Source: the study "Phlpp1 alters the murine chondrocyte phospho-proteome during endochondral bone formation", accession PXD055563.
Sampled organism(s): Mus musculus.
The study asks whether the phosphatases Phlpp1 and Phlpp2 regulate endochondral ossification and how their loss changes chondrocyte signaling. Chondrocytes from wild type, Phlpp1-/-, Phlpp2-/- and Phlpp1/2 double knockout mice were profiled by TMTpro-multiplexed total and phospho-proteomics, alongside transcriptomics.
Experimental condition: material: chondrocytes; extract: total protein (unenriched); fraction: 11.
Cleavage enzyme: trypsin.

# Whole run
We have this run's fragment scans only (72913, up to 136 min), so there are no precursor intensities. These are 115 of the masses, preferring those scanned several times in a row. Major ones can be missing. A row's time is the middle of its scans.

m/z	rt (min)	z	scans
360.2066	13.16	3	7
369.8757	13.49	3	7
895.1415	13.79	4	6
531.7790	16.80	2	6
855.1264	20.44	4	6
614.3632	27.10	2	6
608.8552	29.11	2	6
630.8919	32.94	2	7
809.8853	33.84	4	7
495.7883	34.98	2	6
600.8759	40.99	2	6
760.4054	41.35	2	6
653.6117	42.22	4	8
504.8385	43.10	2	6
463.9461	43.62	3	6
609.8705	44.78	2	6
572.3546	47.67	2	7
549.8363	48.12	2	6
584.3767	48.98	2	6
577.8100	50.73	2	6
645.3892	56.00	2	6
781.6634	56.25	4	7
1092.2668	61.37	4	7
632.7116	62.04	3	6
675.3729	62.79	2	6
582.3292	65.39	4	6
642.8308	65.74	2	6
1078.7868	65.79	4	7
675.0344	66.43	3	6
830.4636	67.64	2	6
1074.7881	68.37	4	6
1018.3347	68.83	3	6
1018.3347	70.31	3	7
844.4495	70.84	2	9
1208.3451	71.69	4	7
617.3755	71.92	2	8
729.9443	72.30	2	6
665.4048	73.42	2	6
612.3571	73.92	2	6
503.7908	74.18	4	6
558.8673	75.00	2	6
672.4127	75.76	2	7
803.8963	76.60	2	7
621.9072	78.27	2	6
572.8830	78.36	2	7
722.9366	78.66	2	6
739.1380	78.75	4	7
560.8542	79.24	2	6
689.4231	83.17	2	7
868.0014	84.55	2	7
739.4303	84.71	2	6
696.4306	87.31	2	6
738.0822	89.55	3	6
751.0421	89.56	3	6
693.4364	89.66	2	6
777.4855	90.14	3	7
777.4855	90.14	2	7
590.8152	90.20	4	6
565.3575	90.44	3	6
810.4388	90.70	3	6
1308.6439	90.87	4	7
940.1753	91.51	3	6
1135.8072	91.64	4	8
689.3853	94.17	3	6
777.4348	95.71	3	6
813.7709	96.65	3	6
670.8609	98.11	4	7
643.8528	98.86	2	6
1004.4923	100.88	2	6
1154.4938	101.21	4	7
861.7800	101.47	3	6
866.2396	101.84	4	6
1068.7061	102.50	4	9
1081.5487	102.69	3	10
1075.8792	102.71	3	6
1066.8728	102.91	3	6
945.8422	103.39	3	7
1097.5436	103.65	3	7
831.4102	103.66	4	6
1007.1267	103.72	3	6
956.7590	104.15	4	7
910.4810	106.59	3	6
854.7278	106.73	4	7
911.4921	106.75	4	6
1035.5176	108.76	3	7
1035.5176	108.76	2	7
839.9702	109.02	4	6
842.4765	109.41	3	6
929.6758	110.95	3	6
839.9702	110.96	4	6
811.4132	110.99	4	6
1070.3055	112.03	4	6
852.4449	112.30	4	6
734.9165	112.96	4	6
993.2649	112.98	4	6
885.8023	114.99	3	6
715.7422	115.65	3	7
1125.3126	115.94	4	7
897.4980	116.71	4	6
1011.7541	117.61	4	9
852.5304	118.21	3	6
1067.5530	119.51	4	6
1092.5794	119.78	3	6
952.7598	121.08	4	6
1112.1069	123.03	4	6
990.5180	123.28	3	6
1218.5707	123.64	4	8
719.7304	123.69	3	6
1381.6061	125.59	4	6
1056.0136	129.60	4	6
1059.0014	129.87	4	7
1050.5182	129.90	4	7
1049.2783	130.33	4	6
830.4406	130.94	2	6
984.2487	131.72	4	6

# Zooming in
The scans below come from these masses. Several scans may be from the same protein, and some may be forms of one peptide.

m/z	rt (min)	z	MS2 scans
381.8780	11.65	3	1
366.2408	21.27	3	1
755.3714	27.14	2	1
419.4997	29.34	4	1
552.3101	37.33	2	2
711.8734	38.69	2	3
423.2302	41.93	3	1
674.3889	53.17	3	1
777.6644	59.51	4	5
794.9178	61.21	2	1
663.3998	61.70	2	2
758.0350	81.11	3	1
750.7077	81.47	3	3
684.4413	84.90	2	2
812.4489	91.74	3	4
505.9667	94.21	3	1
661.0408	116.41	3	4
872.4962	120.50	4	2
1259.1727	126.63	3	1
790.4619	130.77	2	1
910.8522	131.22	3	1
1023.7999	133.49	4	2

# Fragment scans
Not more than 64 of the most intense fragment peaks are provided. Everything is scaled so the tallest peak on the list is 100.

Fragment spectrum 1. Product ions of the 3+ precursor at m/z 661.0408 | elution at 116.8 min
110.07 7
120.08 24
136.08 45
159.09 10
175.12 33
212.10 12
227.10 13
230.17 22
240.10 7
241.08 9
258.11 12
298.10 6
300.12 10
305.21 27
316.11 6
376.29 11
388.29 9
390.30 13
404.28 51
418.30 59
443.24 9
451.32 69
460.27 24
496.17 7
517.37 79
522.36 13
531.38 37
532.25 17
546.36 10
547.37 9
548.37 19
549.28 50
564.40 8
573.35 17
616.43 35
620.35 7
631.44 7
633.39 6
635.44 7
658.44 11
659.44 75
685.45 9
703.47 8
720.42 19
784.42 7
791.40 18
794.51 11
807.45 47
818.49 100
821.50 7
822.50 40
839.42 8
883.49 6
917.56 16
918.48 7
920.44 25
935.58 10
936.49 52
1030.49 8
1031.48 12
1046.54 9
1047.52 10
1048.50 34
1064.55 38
Matched peaks:
m/z 175.12: y1
m/z 460.27: y3
m/z 573.35: y4
m/z 720.42: y5
m/z 807.45: y6
m/z 936.49: y7
m/z 1064.55: y8
m/z 404.28: b1
m/z 517.37: b2
m/z 616.43: b3
m/z 703.47: b4
m/z 818.49: b5
m/z 917.56: b6
m/z 443.24: y3-NH3
m/z 918.48: y7-H2O
m/z 1046.54: y8-H2O
m/z 1047.52: y8-NH3
m/z 685.45: b4-H2O
m/z 376.29: a1
m/z 240.10: internal QE-H2O
m/z 258.11: internal QE
m/z 120.08: imm(F)
m/z 159.09: imm(W)
m/z 305.21: tag ion
Possible peptides:
- [TMTpro]-VIVSDVQESFIWVR (99%)
Source protein: Splicing factor 3B subunit 3 (Sf3b3, Q921M3)

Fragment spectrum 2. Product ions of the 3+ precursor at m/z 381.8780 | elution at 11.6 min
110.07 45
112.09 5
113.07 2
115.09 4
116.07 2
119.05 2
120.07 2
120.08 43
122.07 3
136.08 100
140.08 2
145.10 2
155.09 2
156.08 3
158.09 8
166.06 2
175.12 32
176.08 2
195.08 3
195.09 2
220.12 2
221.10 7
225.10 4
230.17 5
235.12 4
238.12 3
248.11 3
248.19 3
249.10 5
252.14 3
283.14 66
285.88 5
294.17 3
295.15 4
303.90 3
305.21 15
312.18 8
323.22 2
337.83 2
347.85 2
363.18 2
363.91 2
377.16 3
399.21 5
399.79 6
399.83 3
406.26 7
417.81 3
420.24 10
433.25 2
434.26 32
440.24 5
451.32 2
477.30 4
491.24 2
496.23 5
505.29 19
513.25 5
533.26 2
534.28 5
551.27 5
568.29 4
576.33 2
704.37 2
Matched peaks:
m/z 175.12: y1
m/z 312.18: y2
m/z 440.24: y3
m/z 568.29: y4
m/z 434.26: b1
m/z 505.29: b2
m/z 576.33: b3
m/z 158.09: y1-NH3
m/z 294.17: y2-H2O
m/z 295.15: y2-NH3
m/z 551.27: y4-NH3
m/z 406.26: a1
m/z 477.30: a2
m/z 110.07: imm(H)
m/z 112.09: imm(R-NH3)
m/z 305.21: tag ion
Possible peptides:
- [TMTpro]-EAAQQHR (99%)
Source protein: CTTNBP2 N-terminal-like protein (Cttnbp2nl, Q99LJ0) (or a close relative)

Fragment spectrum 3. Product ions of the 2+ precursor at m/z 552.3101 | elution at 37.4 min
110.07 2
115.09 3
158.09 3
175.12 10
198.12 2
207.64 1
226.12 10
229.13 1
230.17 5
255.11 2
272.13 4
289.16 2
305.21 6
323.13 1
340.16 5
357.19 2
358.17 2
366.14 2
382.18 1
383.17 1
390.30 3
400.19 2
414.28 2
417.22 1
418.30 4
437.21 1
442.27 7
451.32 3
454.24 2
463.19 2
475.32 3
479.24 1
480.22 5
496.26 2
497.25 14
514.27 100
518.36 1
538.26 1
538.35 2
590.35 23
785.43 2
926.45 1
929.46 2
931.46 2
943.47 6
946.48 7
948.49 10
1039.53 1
Matched peaks:
m/z 175.12: y1
m/z 289.16: y2
m/z 417.22: y3
m/z 514.27: y4
m/z 418.30: b1
m/z 475.32: b2
m/z 590.35: b3
m/z 158.09: y1-NH3
m/z 272.13: y2-NH3
m/z 400.19: y3-NH3
m/z 496.26: y4-H2O
m/z 497.25: y4-NH3
m/z 390.30: a1
m/z 198.12: internal PQ-CO
m/z 226.12: internal PQ
m/z 340.16: internal PQN
m/z 305.21: tag ion
Possible peptides:
- [TMTpro]-LGDPQNR (99%)
Source protein: CCAAT/enhancer-binding protein zeta (Cebpz, P53569)

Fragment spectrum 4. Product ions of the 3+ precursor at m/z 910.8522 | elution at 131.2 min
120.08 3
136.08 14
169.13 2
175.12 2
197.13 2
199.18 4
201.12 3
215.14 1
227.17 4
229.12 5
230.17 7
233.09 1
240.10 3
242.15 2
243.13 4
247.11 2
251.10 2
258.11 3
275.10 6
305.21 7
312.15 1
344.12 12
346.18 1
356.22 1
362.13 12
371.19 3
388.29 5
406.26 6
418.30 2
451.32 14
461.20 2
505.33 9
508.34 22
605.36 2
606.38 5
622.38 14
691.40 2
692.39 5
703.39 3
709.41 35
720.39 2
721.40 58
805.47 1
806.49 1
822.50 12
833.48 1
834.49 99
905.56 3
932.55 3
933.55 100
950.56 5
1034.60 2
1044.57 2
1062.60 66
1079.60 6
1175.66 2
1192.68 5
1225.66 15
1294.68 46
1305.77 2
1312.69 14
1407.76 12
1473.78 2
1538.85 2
Matched peaks:
m/z 451.32: y1
m/z 508.34: y2
m/z 622.38: y3
m/z 709.41: y4
m/z 822.50: y5
m/z 950.56: y6
m/z 1079.60: y7
m/z 1192.68: y8
m/z 1305.77: y9
m/z 406.26: b1
m/z 505.33: b2
m/z 606.38: b3
m/z 721.40: b4
m/z 834.49: b5
m/z 933.55: b6
m/z 1062.60: b7
m/z 1225.66: b8
m/z 1312.69: b9
m/z 1538.85: b11
m/z 605.36: y3-NH3
m/z 691.40: y4-H2O
m/z 692.39: y4-NH3
m/z 805.47: y5-NH3
m/z 932.55: y6-H2O
m/z 1175.66: y8-NH3
m/z 703.39: b4-H2O
m/z 1294.68: b9-H2O
m/z 1407.76: b10-H2O
m/z 806.49: a5
m/z 905.56: a6
m/z 1034.60: a7
m/z 199.18: internal II-CO
m/z 201.12: internal VT
m/z 215.14: internal IE-CO
m/z 227.17: internal II
m/z 229.12: internal DL
m/z 233.09: internal YS-H2O
m/z 240.10: internal EQ-H2O
m/z 242.15: internal QL
m/z 243.13: internal IE
m/z 251.10: internal YS
m/z 258.11: internal EQ
m/z 356.22: internal IIE
m/z 371.19: internal IEQ
m/z 136.08: imm(Y)
m/z 305.21: tag ion
Possible peptides:
- [TMTpro]-TVTDLVEYSIIIEQLSNGK[TMTpro] (99%)
Source protein: Dolichyl-diphosphooligosaccharide--protein glycosyltransferase 48 kDa subunit (Ddost, O54734)

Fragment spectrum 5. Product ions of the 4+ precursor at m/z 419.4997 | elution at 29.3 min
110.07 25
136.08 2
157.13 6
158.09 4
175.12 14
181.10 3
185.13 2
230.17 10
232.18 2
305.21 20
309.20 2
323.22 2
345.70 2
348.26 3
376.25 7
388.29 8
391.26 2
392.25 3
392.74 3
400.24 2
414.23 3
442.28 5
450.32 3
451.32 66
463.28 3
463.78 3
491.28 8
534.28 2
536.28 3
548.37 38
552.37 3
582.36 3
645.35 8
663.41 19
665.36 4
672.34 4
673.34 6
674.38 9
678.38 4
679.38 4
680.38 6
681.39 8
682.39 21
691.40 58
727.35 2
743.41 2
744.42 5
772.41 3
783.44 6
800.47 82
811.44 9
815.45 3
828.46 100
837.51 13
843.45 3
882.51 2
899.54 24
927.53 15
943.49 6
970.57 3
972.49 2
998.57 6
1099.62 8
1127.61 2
Matched peaks:
m/z 451.32: y1
m/z 548.37: y2
m/z 691.40: b3
m/z 828.46: b4
m/z 927.53: b5
m/z 998.57: b6
m/z 1127.61: b7
m/z 674.38: b3-NH3
m/z 811.44: b4-NH3
m/z 491.28: b6-NH3++
m/z 663.41: a3
m/z 800.47: a4
m/z 899.54: a5
m/z 970.57: a6
m/z 1099.62: a7
m/z 110.07: imm(H)
m/z 305.21: tag ion
Possible peptides:
- [TMTpro]-RTEHVAEPK[TMTpro] (99%)
Source protein: Protein MGARP (Mgarp, Q8VI64)

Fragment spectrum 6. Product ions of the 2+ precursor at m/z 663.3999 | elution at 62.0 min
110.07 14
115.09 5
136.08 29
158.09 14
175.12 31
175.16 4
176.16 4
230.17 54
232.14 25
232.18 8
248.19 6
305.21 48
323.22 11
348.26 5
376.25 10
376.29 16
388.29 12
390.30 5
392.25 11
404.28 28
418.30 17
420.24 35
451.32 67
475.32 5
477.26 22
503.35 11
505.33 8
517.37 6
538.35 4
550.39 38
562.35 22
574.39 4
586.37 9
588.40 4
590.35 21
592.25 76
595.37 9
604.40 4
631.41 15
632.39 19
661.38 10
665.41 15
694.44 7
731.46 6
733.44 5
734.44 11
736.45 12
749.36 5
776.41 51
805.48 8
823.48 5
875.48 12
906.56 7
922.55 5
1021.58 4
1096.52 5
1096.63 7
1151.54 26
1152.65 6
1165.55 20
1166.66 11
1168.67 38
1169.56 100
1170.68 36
Matched peaks:
m/z 451.32: y1
m/z 550.39: y2
m/z 665.41: y3
m/z 736.45: y4
m/z 906.56: y6
m/z 420.24: b1
m/z 477.26: b2
m/z 590.35: b3
m/z 661.38: b4
m/z 776.41: b5
m/z 875.48: b6
m/z 392.25: a1
m/z 562.35: a3
m/z 305.21: tag ion
Possible peptides:
- [TMTpro]-DGIADVK[TMTpro] (99%)
Source protein: Protein SGT1 homolog (Sugt1, Q9CX34)

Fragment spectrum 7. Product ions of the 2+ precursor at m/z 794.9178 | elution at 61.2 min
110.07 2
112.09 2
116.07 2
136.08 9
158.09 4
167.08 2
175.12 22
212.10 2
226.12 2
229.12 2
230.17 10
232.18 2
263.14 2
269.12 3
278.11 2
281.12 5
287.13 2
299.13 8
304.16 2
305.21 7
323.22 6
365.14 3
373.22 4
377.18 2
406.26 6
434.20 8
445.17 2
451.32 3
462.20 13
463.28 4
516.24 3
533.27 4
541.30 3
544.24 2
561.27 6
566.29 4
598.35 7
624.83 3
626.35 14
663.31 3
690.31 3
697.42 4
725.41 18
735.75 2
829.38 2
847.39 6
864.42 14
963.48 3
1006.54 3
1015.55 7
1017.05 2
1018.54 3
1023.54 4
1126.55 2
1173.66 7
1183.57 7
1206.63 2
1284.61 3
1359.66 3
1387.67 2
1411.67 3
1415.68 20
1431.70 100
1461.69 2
Matched peaks:
m/z 175.12: y1
m/z 304.16: y2
m/z 566.29: y4
m/z 864.42: y7
m/z 963.48: y8
m/z 1126.55: y9
m/z 1183.57: y10
m/z 406.26: b1
m/z 463.28: b2
m/z 626.35: b3
m/z 725.41: b4
m/z 1023.54: b7
m/z 158.09: y1-NH3
m/z 287.13: y2-NH3
m/z 663.31: y5-NH3
m/z 847.39: y7-NH3
m/z 598.35: a3
m/z 697.42: a4
m/z 281.12: internal PSN-H2O
m/z 299.13: internal PSN
m/z 365.14: internal SNY
m/z 377.18: internal NYV
m/z 462.20: internal PSNY
m/z 561.27: internal PSNYV
m/z 690.31: internal PSNYVE
m/z 112.09: imm(R-NH3)
m/z 136.08: imm(Y)
m/z 305.21: tag ion
Possible peptides:
- [TMTpro]-TGYVPSNYVER (99%)
Source protein: Cytoplasmic protein NCK2 (Nck2, O55033)

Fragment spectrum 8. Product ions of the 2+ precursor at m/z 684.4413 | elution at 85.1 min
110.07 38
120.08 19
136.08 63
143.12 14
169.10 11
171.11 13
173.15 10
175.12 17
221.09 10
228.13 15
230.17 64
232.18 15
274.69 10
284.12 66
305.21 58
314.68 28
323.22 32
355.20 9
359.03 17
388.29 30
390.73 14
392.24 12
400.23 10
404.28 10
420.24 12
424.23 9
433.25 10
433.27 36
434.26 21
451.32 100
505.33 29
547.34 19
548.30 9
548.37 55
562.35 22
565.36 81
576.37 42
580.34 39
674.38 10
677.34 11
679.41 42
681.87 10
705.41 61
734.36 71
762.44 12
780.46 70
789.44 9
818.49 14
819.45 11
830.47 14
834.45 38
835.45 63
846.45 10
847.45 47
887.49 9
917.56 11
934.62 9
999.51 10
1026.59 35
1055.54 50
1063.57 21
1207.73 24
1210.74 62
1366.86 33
Matched peaks:
m/z 451.32: y1
m/z 392.24: b1
m/z 505.33: b2
m/z 576.37: b3
m/z 705.41: b4
m/z 818.49: b5
m/z 917.56: b6
m/z 548.37: a3
m/z 305.21: tag ion
Possible peptides:
- [TMTpro]-SLAEIVK[TMTpro] (60%)
- none of these (40%)
Source protein: V-type proton ATPase subunit C 1 (Atp6v1c1, Q9Z1G3), if the peptide is right

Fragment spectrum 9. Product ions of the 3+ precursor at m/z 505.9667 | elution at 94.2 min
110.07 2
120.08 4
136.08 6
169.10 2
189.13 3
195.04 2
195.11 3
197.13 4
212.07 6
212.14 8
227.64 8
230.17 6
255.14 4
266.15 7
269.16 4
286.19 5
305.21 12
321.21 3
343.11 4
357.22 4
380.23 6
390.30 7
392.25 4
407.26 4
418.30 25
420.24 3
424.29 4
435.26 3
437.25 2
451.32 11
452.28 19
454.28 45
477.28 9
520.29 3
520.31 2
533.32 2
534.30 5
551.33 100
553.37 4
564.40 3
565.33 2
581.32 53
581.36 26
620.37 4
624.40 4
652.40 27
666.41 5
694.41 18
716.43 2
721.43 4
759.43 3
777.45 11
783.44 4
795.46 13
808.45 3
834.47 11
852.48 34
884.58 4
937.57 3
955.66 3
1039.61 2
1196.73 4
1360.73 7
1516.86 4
Matched peaks:
m/z 451.32: y1
m/z 564.40: y2
m/z 852.48: y4
m/z 551.33: b2
m/z 305.21: tag ion
Possible peptides:
- [TMTpro]-M[Oxidation]VIC[Carbamidomethyl]QLK[TMTpro] (50%)
- none of these (50%)
Source protein: Tesmin (Tesmin, Q9WTJ6), if the peptide is right

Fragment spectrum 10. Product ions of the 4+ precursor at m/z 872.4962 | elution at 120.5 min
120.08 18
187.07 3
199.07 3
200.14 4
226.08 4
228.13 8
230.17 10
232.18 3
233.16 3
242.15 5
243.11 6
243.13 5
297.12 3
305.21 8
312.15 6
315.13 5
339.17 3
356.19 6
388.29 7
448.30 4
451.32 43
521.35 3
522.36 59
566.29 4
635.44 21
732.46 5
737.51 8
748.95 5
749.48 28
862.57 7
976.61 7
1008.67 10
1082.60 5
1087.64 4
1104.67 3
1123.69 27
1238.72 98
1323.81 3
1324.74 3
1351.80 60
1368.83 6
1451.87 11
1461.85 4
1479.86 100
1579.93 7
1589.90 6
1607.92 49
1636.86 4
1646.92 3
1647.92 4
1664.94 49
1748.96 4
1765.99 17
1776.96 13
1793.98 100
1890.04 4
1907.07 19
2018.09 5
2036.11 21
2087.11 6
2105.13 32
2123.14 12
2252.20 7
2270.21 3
Matched peaks:
m/z 451.32: y1
m/z 522.36: y2
m/z 635.44: y3
m/z 749.48: y4
m/z 862.57: y5
m/z 976.61: y6
m/z 1104.67: y7
m/z 737.51: b1
m/z 448.30: b3++
m/z 1008.67: b4
m/z 1123.69: b5
m/z 1238.72: b6
m/z 1351.80: b7
m/z 1479.86: b8
m/z 1607.92: b9
m/z 1664.94: b10
m/z 1793.98: b11
m/z 1907.07: b12
m/z 2036.11: b13
m/z 2123.14: b14
m/z 2270.21: b15
m/z 732.46: y4-NH3
m/z 1087.64: y7-NH3
m/z 1461.85: b8-H2O
m/z 1589.90: b9-H2O
m/z 1646.92: b10-H2O
m/z 1647.92: b10-NH3
m/z 1776.96: b11-NH3
m/z 1890.04: b12-NH3
m/z 2018.09: b13-H2O
m/z 2105.13: b14-H2O
m/z 2252.20: b15-H2O
m/z 1323.81: a7
m/z 1451.87: a8
m/z 1579.93: a9
m/z 1765.99: a11
m/z 187.07: internal GE
m/z 200.14: internal NL-CO
m/z 228.13: internal NL
m/z 242.15: internal LQ
m/z 243.11: internal QN
m/z 243.13: internal EL
m/z 297.12: internal QGE-H2O
m/z 315.13: internal QGE
m/z 356.19: internal IQN
m/z 120.08: imm(F)
m/z 305.21: tag ion
Possible peptides:
- [TMTpro]-K[TMTpro]GTIDDLQQGELESFIQNLNLAK[TMTpro] (99%)
Source protein: CCAAT/enhancer-binding protein zeta (Cebpz, P53569)

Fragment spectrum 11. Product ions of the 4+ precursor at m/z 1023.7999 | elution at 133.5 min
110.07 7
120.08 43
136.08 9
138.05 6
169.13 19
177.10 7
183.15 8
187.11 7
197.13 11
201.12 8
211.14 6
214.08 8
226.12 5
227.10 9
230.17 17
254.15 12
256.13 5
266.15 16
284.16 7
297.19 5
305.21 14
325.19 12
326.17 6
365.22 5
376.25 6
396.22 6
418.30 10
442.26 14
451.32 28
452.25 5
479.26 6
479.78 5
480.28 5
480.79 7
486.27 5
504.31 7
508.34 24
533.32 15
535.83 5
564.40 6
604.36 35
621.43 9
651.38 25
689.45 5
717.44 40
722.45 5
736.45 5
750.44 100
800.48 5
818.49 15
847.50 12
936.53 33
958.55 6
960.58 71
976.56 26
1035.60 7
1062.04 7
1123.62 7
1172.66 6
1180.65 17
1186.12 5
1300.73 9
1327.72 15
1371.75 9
Matched peaks:
m/z 451.32: y1
m/z 508.34: y2
m/z 621.43: y3
m/z 736.45: y4
m/z 936.53: y6
m/z 1035.60: y7
m/z 1172.66: y8
m/z 1371.75: y10
m/z 418.30: b1
m/z 533.32: b2
m/z 604.36: b3
m/z 717.44: b4
m/z 818.49: b5
m/z 976.56: b7
m/z 1123.62: b8
m/z 1180.65: b9
m/z 1327.72: b10
m/z 800.48: b5-H2O
m/z 958.55: b7-H2O
m/z 689.45: a4
m/z 169.13: internal PV-CO
m/z 197.13: internal PV
m/z 254.15: internal PVG
m/z 325.19: internal PVGA
m/z 396.22: internal PVGAA
m/z 110.07: imm(H)
m/z 120.08: imm(F)
m/z 305.21: tag ion
Possible peptides:
- [TMTpro]-LDALTTGFGFPVGAATLADEVGVDVAQHVAEDLGK[TMTpro] (99%)
Source protein: Trifunctional enzyme subunit alpha, mitochondrial (Hadha, Q8BMS1)

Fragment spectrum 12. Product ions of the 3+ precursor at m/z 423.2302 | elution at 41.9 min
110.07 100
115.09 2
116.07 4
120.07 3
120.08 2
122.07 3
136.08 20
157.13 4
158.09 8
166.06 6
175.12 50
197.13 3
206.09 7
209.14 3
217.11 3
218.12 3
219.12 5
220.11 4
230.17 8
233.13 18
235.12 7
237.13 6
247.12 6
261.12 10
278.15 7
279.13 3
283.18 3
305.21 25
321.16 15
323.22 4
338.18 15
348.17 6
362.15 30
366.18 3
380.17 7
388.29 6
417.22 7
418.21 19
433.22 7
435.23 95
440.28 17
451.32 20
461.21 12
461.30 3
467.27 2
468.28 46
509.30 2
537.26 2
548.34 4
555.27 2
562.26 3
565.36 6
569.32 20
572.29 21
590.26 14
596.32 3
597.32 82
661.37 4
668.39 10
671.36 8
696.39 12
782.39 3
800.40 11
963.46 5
Matched peaks:
m/z 175.12: y1
m/z 338.18: y2
m/z 435.23: y3
m/z 218.12: y3++
m/z 572.29: y4
m/z 671.36: y5
m/z 800.40: y6
m/z 468.28: b1
m/z 597.32: b2
m/z 696.39: b3
m/z 417.22: b4++
m/z 158.09: y1-NH3
m/z 321.16: y2-NH3
m/z 418.21: y3-NH3
m/z 555.27: y4-NH3
m/z 782.39: y6-H2O
m/z 440.28: a1
m/z 569.32: a2
m/z 668.39: a3
m/z 209.14: internal VH-CO
m/z 233.13: internal PY-CO
m/z 235.12: internal HP
m/z 237.13: internal VH
m/z 261.12: internal PY
m/z 348.17: internal EVH-H2O
m/z 366.18: internal EVH
m/z 110.07: imm(H)
m/z 136.08: imm(Y)
m/z 305.21: tag ion
Possible peptides:
- [TMTpro]-YEVHPYR (99%)
Source protein: Integrin, alpha 10 (Itga10, E9Q6R1)

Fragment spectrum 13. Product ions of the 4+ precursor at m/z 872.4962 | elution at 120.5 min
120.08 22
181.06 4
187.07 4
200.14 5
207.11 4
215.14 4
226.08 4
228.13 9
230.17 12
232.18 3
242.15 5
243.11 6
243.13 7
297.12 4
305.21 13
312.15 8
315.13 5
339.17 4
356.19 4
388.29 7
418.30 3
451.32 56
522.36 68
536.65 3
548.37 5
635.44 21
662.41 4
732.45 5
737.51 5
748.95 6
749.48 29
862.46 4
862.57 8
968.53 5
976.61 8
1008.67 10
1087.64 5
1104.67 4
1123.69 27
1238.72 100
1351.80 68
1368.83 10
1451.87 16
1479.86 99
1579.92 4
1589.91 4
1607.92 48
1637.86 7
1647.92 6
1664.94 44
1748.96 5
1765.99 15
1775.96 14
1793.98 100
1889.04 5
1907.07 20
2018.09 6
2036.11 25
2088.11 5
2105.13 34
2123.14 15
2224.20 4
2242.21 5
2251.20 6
The same precursor as scan 10 and at about the same time. The peaks in common include that scan's b14, y1, y2, y3, y4, y5, y6 and y7.
Matched peaks:
m/z 451.32: y1
m/z 522.36: y2
m/z 635.44: y3
m/z 749.48: y4
m/z 862.57: y5
m/z 976.61: y6
m/z 1104.67: y7
m/z 737.51: b1
m/z 1008.67: b4
m/z 1123.69: b5
m/z 1238.72: b6
m/z 1351.80: b7
m/z 1479.86: b8
m/z 1607.92: b9
m/z 1664.94: b10
m/z 1793.98: b11
m/z 1907.07: b12
m/z 2036.11: b13
m/z 2123.14: b14
m/z 732.45: y4-NH3
m/z 1087.64: y7-NH3
m/z 1589.91: b9-H2O
m/z 1647.92: b10-NH3
m/z 1775.96: b11-H2O
m/z 1889.04: b12-H2O
m/z 2018.09: b13-H2O
m/z 2105.13: b14-H2O
m/z 1451.87: a8
m/z 1579.92: a9
m/z 1765.99: a11
m/z 187.07: internal GE
m/z 200.14: internal NL-CO
m/z 215.14: internal TI
m/z 228.13: internal NL
m/z 242.15: internal LQ
m/z 243.11: internal QN
m/z 243.13: internal EL
m/z 297.12: internal QGE-H2O
m/z 315.13: internal QGE
m/z 356.19: internal IQN
m/z 120.08: imm(F)
m/z 305.21: tag ion
Possible peptides:
- [TMTpro]-K[TMTpro]GTIDDLQQGELESFIQNLNLAK[TMTpro] (99%)
Source protein: CCAAT/enhancer-binding protein zeta (Cebpz, P53569)

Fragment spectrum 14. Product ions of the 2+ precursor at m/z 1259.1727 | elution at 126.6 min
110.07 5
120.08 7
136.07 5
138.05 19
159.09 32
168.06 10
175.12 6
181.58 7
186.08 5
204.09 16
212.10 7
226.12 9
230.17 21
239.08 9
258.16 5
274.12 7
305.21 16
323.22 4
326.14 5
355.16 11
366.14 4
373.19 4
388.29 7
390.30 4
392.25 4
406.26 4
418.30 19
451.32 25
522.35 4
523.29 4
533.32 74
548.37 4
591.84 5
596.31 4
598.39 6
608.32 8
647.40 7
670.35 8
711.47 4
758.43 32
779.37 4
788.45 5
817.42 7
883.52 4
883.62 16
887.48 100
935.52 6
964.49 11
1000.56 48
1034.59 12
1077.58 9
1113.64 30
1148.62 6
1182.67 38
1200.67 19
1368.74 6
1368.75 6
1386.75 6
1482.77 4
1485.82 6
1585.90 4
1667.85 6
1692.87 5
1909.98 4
Matched peaks:
m/z 451.32: y1
m/z 598.39: y2
m/z 711.47: y3
m/z 883.52: y5
m/z 392.25: b1
m/z 523.29: b2
m/z 670.35: b3
m/z 817.42: b4
m/z 964.49: b5
m/z 1077.58: b6
m/z 1148.62: b7
m/z 120.08: imm(F)
m/z 305.21: tag ion
Possible peptides:
- [TMTpro]-SMFFFLAQTEQGDIFK[TMTpro] (90%)
Source protein: Splicing factor 3B subunit 3 (Sf3b3, Q921M3)
Likely co-fragmented peptide: [TMTpro]-LDPQELLSWVVPNNQGIAQEEALHLIDEM[Oxidation]DLNSDK[TMTpro]K[TMTpro]/4 at m/z 1258.42, with b2 533.32, b4 758.43, y2 883.62, b5 887.48, b6 1000.56, b7 1113.64, b8 1200.67, b9 1386.75, b10 1485.82

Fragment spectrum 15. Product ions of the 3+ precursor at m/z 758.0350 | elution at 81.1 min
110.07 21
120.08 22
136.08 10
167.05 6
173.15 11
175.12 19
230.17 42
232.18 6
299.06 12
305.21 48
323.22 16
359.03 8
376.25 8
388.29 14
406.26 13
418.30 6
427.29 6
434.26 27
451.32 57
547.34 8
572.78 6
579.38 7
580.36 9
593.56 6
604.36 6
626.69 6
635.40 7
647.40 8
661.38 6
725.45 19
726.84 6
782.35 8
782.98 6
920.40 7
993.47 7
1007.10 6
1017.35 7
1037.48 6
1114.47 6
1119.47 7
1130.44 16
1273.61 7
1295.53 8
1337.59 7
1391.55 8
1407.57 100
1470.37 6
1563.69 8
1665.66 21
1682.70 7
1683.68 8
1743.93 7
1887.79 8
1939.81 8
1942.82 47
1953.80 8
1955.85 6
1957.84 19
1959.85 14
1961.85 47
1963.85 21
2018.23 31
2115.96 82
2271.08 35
Matched peaks:
m/z 451.32: y1
m/z 580.36: y2
m/z 993.47: y5
m/z 726.84: y9++
m/z 434.26: b1
m/z 547.34: b2
m/z 604.36: b3
m/z 1037.48: b7
m/z 1563.69: b11
m/z 782.35: y10-H2O++
m/z 406.26: a1
m/z 120.08: imm(F)
m/z 305.21: tag ion
Possible peptides:
- [TMTpro]-ELGSEC[Carbamidomethyl]GIEFDEEK[TMTpro] with a sodium ion in place of a proton (+21.982 Da); the site is not settled (90%)
Source protein: Dolichyl-diphosphooligosaccharide--protein glycosyltransferase 48 kDa subunit (Ddost, O54734)

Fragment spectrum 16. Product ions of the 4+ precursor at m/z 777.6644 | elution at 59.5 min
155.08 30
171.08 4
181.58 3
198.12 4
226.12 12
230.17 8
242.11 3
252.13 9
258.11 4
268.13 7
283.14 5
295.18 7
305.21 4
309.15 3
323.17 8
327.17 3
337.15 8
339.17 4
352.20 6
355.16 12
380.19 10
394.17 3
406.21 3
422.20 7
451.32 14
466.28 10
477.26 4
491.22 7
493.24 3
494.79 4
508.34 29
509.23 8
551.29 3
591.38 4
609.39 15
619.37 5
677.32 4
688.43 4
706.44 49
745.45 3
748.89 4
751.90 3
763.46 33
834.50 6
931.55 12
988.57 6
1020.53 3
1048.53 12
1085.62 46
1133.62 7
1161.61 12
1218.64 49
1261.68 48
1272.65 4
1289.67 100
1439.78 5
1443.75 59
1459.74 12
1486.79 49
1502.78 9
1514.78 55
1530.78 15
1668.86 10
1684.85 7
Matched peaks: none
Possible peptides: unknown

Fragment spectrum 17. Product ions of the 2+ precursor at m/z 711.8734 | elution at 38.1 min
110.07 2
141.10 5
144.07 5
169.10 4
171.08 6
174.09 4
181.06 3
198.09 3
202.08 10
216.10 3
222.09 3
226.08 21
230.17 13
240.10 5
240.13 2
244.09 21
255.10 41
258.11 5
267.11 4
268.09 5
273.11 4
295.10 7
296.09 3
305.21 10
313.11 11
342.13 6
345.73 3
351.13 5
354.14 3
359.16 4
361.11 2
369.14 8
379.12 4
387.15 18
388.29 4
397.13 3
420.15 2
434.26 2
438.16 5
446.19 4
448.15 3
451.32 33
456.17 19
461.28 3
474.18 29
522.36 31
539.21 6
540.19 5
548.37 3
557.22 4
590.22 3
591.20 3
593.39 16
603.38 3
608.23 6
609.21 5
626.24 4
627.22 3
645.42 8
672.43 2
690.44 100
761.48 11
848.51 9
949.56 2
Matched peaks: none
Possible peptides: not identified

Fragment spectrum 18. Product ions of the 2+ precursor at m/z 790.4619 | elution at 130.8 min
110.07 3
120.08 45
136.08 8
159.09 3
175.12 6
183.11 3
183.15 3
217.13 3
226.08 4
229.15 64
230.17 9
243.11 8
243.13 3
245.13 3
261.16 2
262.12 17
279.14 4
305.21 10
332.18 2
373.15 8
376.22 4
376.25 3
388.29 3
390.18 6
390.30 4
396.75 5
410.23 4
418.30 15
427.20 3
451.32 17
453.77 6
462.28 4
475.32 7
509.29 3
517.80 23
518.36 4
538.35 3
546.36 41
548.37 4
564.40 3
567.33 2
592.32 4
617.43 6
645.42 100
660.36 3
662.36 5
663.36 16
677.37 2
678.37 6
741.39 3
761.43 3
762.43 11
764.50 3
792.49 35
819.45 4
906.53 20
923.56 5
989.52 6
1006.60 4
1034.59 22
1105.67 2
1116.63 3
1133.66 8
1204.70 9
Matched peaks:
m/z 229.15: y2
m/z 376.22: y3
m/z 418.30: b1
m/z 475.32: b2
m/z 546.36: b3
m/z 645.42: b4
m/z 792.49: b5
m/z 906.53: b6
m/z 1034.59: b7
m/z 1133.66: b8
m/z 1204.70: b9
m/z 1116.63: b8-NH3
m/z 390.30: a1
m/z 518.36: a3
m/z 617.43: a4
m/z 764.50: a5
m/z 1006.60: a7
m/z 1105.67: a8
m/z 217.13: internal FP-CO
m/z 243.11: internal NQ
m/z 245.13: internal FP
m/z 262.12: internal FN
m/z 390.18: internal FNQ
m/z 120.08: imm(F)
m/z 305.21: tag ion
Possible peptides:
- [TMTpro]-LGAVFNQVAFPL (99%)
Source protein: Splicing factor 3B subunit 3 (Sf3b3, Q921M3)

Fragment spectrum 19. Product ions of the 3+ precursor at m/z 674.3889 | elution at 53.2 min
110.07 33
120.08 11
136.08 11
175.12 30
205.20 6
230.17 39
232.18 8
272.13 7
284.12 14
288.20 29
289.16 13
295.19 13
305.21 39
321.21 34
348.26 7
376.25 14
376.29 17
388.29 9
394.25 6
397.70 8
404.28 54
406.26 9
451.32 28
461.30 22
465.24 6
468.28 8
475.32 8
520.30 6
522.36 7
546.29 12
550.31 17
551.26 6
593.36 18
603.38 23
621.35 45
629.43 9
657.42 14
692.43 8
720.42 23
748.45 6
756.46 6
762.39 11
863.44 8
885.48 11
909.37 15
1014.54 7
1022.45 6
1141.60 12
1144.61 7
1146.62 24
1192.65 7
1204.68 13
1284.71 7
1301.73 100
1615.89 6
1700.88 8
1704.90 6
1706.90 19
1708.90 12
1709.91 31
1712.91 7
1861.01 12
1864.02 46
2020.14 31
Matched peaks:
m/z 175.12: y1
m/z 288.20: y2
m/z 546.29: y4
m/z 1204.68: y7
m/z 1301.73: y8
m/z 1615.89: y12
m/z 406.26: b1
m/z 550.31: b3
m/z 621.35: b4
m/z 720.42: b5
m/z 1284.71: y8-NH3
m/z 593.36: a4
m/z 692.43: a5
m/z 756.46: internal PPK[TMTpro]E
m/z 1014.54: internal PPK[TMTpro]EEE
m/z 305.21: tag ion
Possible peptides:
- [TMTpro]-TSGAVPPK[TMTpro]EEELR (99%)
Source protein: Anaphase-promoting complex subunit 2 (Anapc2, Q8BZQ7)

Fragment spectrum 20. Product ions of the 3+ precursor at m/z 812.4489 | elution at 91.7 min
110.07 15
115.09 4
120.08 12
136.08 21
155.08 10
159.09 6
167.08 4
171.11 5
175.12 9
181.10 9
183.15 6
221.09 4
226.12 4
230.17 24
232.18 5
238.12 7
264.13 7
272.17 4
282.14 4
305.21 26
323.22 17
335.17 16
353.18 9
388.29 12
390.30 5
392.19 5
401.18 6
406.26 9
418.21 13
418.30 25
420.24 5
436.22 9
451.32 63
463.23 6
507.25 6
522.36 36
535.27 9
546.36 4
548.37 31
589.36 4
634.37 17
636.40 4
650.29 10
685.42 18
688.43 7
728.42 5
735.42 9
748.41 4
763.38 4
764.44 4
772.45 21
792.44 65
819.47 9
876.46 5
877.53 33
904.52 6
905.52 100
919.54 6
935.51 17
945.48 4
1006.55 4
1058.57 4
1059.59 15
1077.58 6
Matched peaks:
m/z 451.32: y1
m/z 522.36: y2
m/z 685.42: y3
m/z 772.45: y4
m/z 935.51: y5
m/z 1006.55: y6
m/z 1077.58: y7
m/z 418.30: b1
m/z 634.37: b3
m/z 735.42: b4
m/z 792.44: b5
m/z 905.52: b6
m/z 1059.59: b8
m/z 390.30: a1
m/z 764.44: a5
m/z 877.53: a6
m/z 155.08: internal PG
m/z 171.11: internal GL
m/z 353.18: internal PGPT
m/z 136.08: imm(Y)
m/z 305.21: tag ion
Possible peptides:
- [TMTpro]-LTDTGLPGPTTAAYSYAK[TMTpro] (99%)
Source protein: CTTNBP2 N-terminal-like protein (Cttnbp2nl, Q99LJ0)

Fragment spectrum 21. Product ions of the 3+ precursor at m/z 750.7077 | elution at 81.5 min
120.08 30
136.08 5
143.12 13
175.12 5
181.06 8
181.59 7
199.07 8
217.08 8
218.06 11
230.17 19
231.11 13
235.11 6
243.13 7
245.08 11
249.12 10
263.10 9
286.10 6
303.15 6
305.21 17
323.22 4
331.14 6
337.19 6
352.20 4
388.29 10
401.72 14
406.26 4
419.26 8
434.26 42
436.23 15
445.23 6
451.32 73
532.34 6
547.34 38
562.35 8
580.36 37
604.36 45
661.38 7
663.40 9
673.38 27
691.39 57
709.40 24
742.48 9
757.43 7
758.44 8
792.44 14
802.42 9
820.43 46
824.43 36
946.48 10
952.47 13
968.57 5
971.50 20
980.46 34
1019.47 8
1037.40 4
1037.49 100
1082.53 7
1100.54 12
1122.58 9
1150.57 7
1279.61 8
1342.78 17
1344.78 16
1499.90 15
Relative to scan 15, the neutral mass is about 21.98 Da lighter. Shared peaks include that scan's b1, b2, b3, b7, y1 and y2. Moved by the same mass: scan 15's y5 to 971.50.
Matched peaks:
m/z 451.32: y1
m/z 580.36: y2
m/z 709.40: y3
m/z 824.43: y4
m/z 971.50: y5
m/z 1100.54: y6
m/z 434.26: b1
m/z 547.34: b2
m/z 604.36: b3
m/z 691.39: b4
m/z 820.43: b5
m/z 980.46: b6
m/z 1037.49: b7
m/z 1150.57: b8
m/z 1279.61: b9
m/z 562.35: y2-H2O
m/z 1082.53: y6-H2O
m/z 673.38: b4-H2O
m/z 802.42: b5-H2O
m/z 1019.47: b7-H2O
m/z 406.26: a1
m/z 663.40: a4
m/z 792.44: a5
m/z 952.47: a6
m/z 1122.58: a8
m/z 199.07: internal SE-H2O
m/z 217.08: internal SE
m/z 218.06: internal C[Carbamidomethyl]G
m/z 235.11: internal FD-CO
m/z 243.13: internal IE
m/z 245.08: internal DE
m/z 263.10: internal FD
m/z 331.14: internal C[Carbamidomethyl]GI
m/z 120.08: imm(F)
m/z 305.21: tag ion
Possible peptides:
- [TMTpro]-ELGSEC[Carbamidomethyl]GIEFDEEK[TMTpro] (99%)
Source protein: Dolichyl-diphosphooligosaccharide--protein glycosyltransferase 48 kDa subunit (Ddost, O54734)

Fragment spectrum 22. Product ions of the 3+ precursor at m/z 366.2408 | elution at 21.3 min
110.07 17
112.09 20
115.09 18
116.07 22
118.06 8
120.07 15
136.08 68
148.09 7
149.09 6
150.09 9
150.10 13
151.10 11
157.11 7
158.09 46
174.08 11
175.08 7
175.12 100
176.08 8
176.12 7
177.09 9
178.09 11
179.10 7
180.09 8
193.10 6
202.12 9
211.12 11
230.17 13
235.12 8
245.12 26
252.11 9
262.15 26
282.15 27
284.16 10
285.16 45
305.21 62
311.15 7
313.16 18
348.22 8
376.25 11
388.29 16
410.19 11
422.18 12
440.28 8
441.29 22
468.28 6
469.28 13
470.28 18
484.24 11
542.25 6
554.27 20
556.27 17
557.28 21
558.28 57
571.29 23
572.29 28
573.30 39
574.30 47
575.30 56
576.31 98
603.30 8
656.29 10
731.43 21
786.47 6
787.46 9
Matched peaks: none
Possible peptides: unidentified

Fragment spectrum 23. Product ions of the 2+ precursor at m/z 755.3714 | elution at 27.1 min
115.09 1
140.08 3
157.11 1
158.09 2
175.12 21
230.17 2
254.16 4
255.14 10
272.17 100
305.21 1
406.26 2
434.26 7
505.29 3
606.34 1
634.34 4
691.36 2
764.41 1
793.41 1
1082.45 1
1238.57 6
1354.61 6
Matched peaks:
m/z 175.12: y1
m/z 272.17: y2
m/z 434.26: b1
m/z 505.29: b2
m/z 634.34: b3
m/z 691.36: b4
m/z 1238.57: b9
m/z 157.11: y1-H2O
m/z 158.09: y1-NH3
m/z 254.16: y2-H2O
m/z 255.14: y2-NH3
m/z 406.26: a1
m/z 606.34: a3
m/z 305.21: tag ion
Possible peptides:
- [TMTpro]-EAEGTTTEDPR (99%)
Source protein: Protein MGARP (Mgarp, Q8VI64)

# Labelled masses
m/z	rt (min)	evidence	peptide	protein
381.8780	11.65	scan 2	[TMTpro]-EAAQQHR	Cttnbp2nl (or a close relative)
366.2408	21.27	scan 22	unknown	-
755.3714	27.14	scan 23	[TMTpro]-EAEGTTTEDPR	Mgarp
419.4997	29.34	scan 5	[TMTpro]-RTEHVAEPK[TMTpro]	Mgarp
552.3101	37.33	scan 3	[TMTpro]-LGDPQNR	Cebpz
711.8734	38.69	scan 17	unknown	-
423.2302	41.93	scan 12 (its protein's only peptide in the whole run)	[TMTpro]-YEVHPYR	Itga10 (rests on one peptide)
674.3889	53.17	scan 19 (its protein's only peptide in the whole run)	[TMTpro]-TSGAVPPK[TMTpro]EEELR	Anapc2 (rests on one peptide)
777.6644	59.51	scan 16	unknown	-
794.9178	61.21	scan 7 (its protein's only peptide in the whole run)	[TMTpro]-TGYVPSNYVER	Nck2 (rests on one peptide)
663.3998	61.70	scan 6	[TMTpro]-DGIADVK[TMTpro]	Sugt1
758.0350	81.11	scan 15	[TMTpro]-ELGSEC[Carbamidomethyl]GIEFDEEK[TMTpro] + a sodium ion in place of a proton (+21.982 Da) (site open)	Ddost
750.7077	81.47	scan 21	[TMTpro]-ELGSEC[Carbamidomethyl]GIEFDEEK[TMTpro]	Ddost
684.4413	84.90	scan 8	[TMTpro]-SLAEIVK[TMTpro] (uncertain)	Atp6v1c1, if the peptide is right
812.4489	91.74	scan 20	[TMTpro]-LTDTGLPGPTTAAYSYAK[TMTpro]	Cttnbp2nl
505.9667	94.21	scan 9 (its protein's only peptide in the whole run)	[TMTpro]-M[Oxidation]VIC[Carbamidomethyl]QLK[TMTpro] (only a guess)	Tesmin, if the peptide is right (rests on one peptide)
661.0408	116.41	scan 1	[TMTpro]-VIVSDVQESFIWVR	Sf3b3
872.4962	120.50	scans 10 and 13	[TMTpro]-K[TMTpro]GTIDDLQQGELESFIQNLNLAK[TMTpro]	Cebpz
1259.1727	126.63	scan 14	[TMTpro]-SMFFFLAQTEQGDIFK[TMTpro]	Sf3b3
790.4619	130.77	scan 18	[TMTpro]-LGAVFNQVAFPL	Sf3b3
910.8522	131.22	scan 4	[TMTpro]-TVTDLVEYSIIIEQLSNGK[TMTpro]	Ddost
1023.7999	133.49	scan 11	[TMTpro]-LDALTTGFGFPVGAATLADEVGVDVAQHVAEDLGK[TMTpro]	Hadha

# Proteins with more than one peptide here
- Scans 1, 14 and 18: 3 peptides of Splicing factor 3B subunit 3 (Sf3b3, Q921M3). These scans cover residues 297-312, 770-781 and 1000-1013 of its 1217 residues.
- Scans 2 and 20: 2 peptides of CTTNBP2 N-terminal-like protein (Cttnbp2nl, Q99LJ0). These scans cover residues 278-284 and 330-347 of its 638 residues. 1 of the peptides could also come from a close relative.
- Scans 3, 10 and 13: 2 peptides of CCAAT/enhancer-binding protein zeta (Cebpz, P53569). These scans cover residues 73-95 and 391-397 of its 1052 residues.
- Scans 4, 15 and 21: 2 peptides of Dolichyl-diphosphooligosaccharide--protein glycosyltransferase 48 kDa subunit (Ddost, O54734). These scans cover residues 125-138 and 311-329 of its 441 residues.
- Scans 5 and 23: 2 peptides of Protein MGARP (Mgarp, Q8VI64). These scans cover residues 74-82 and 232-242 of its 283 residues.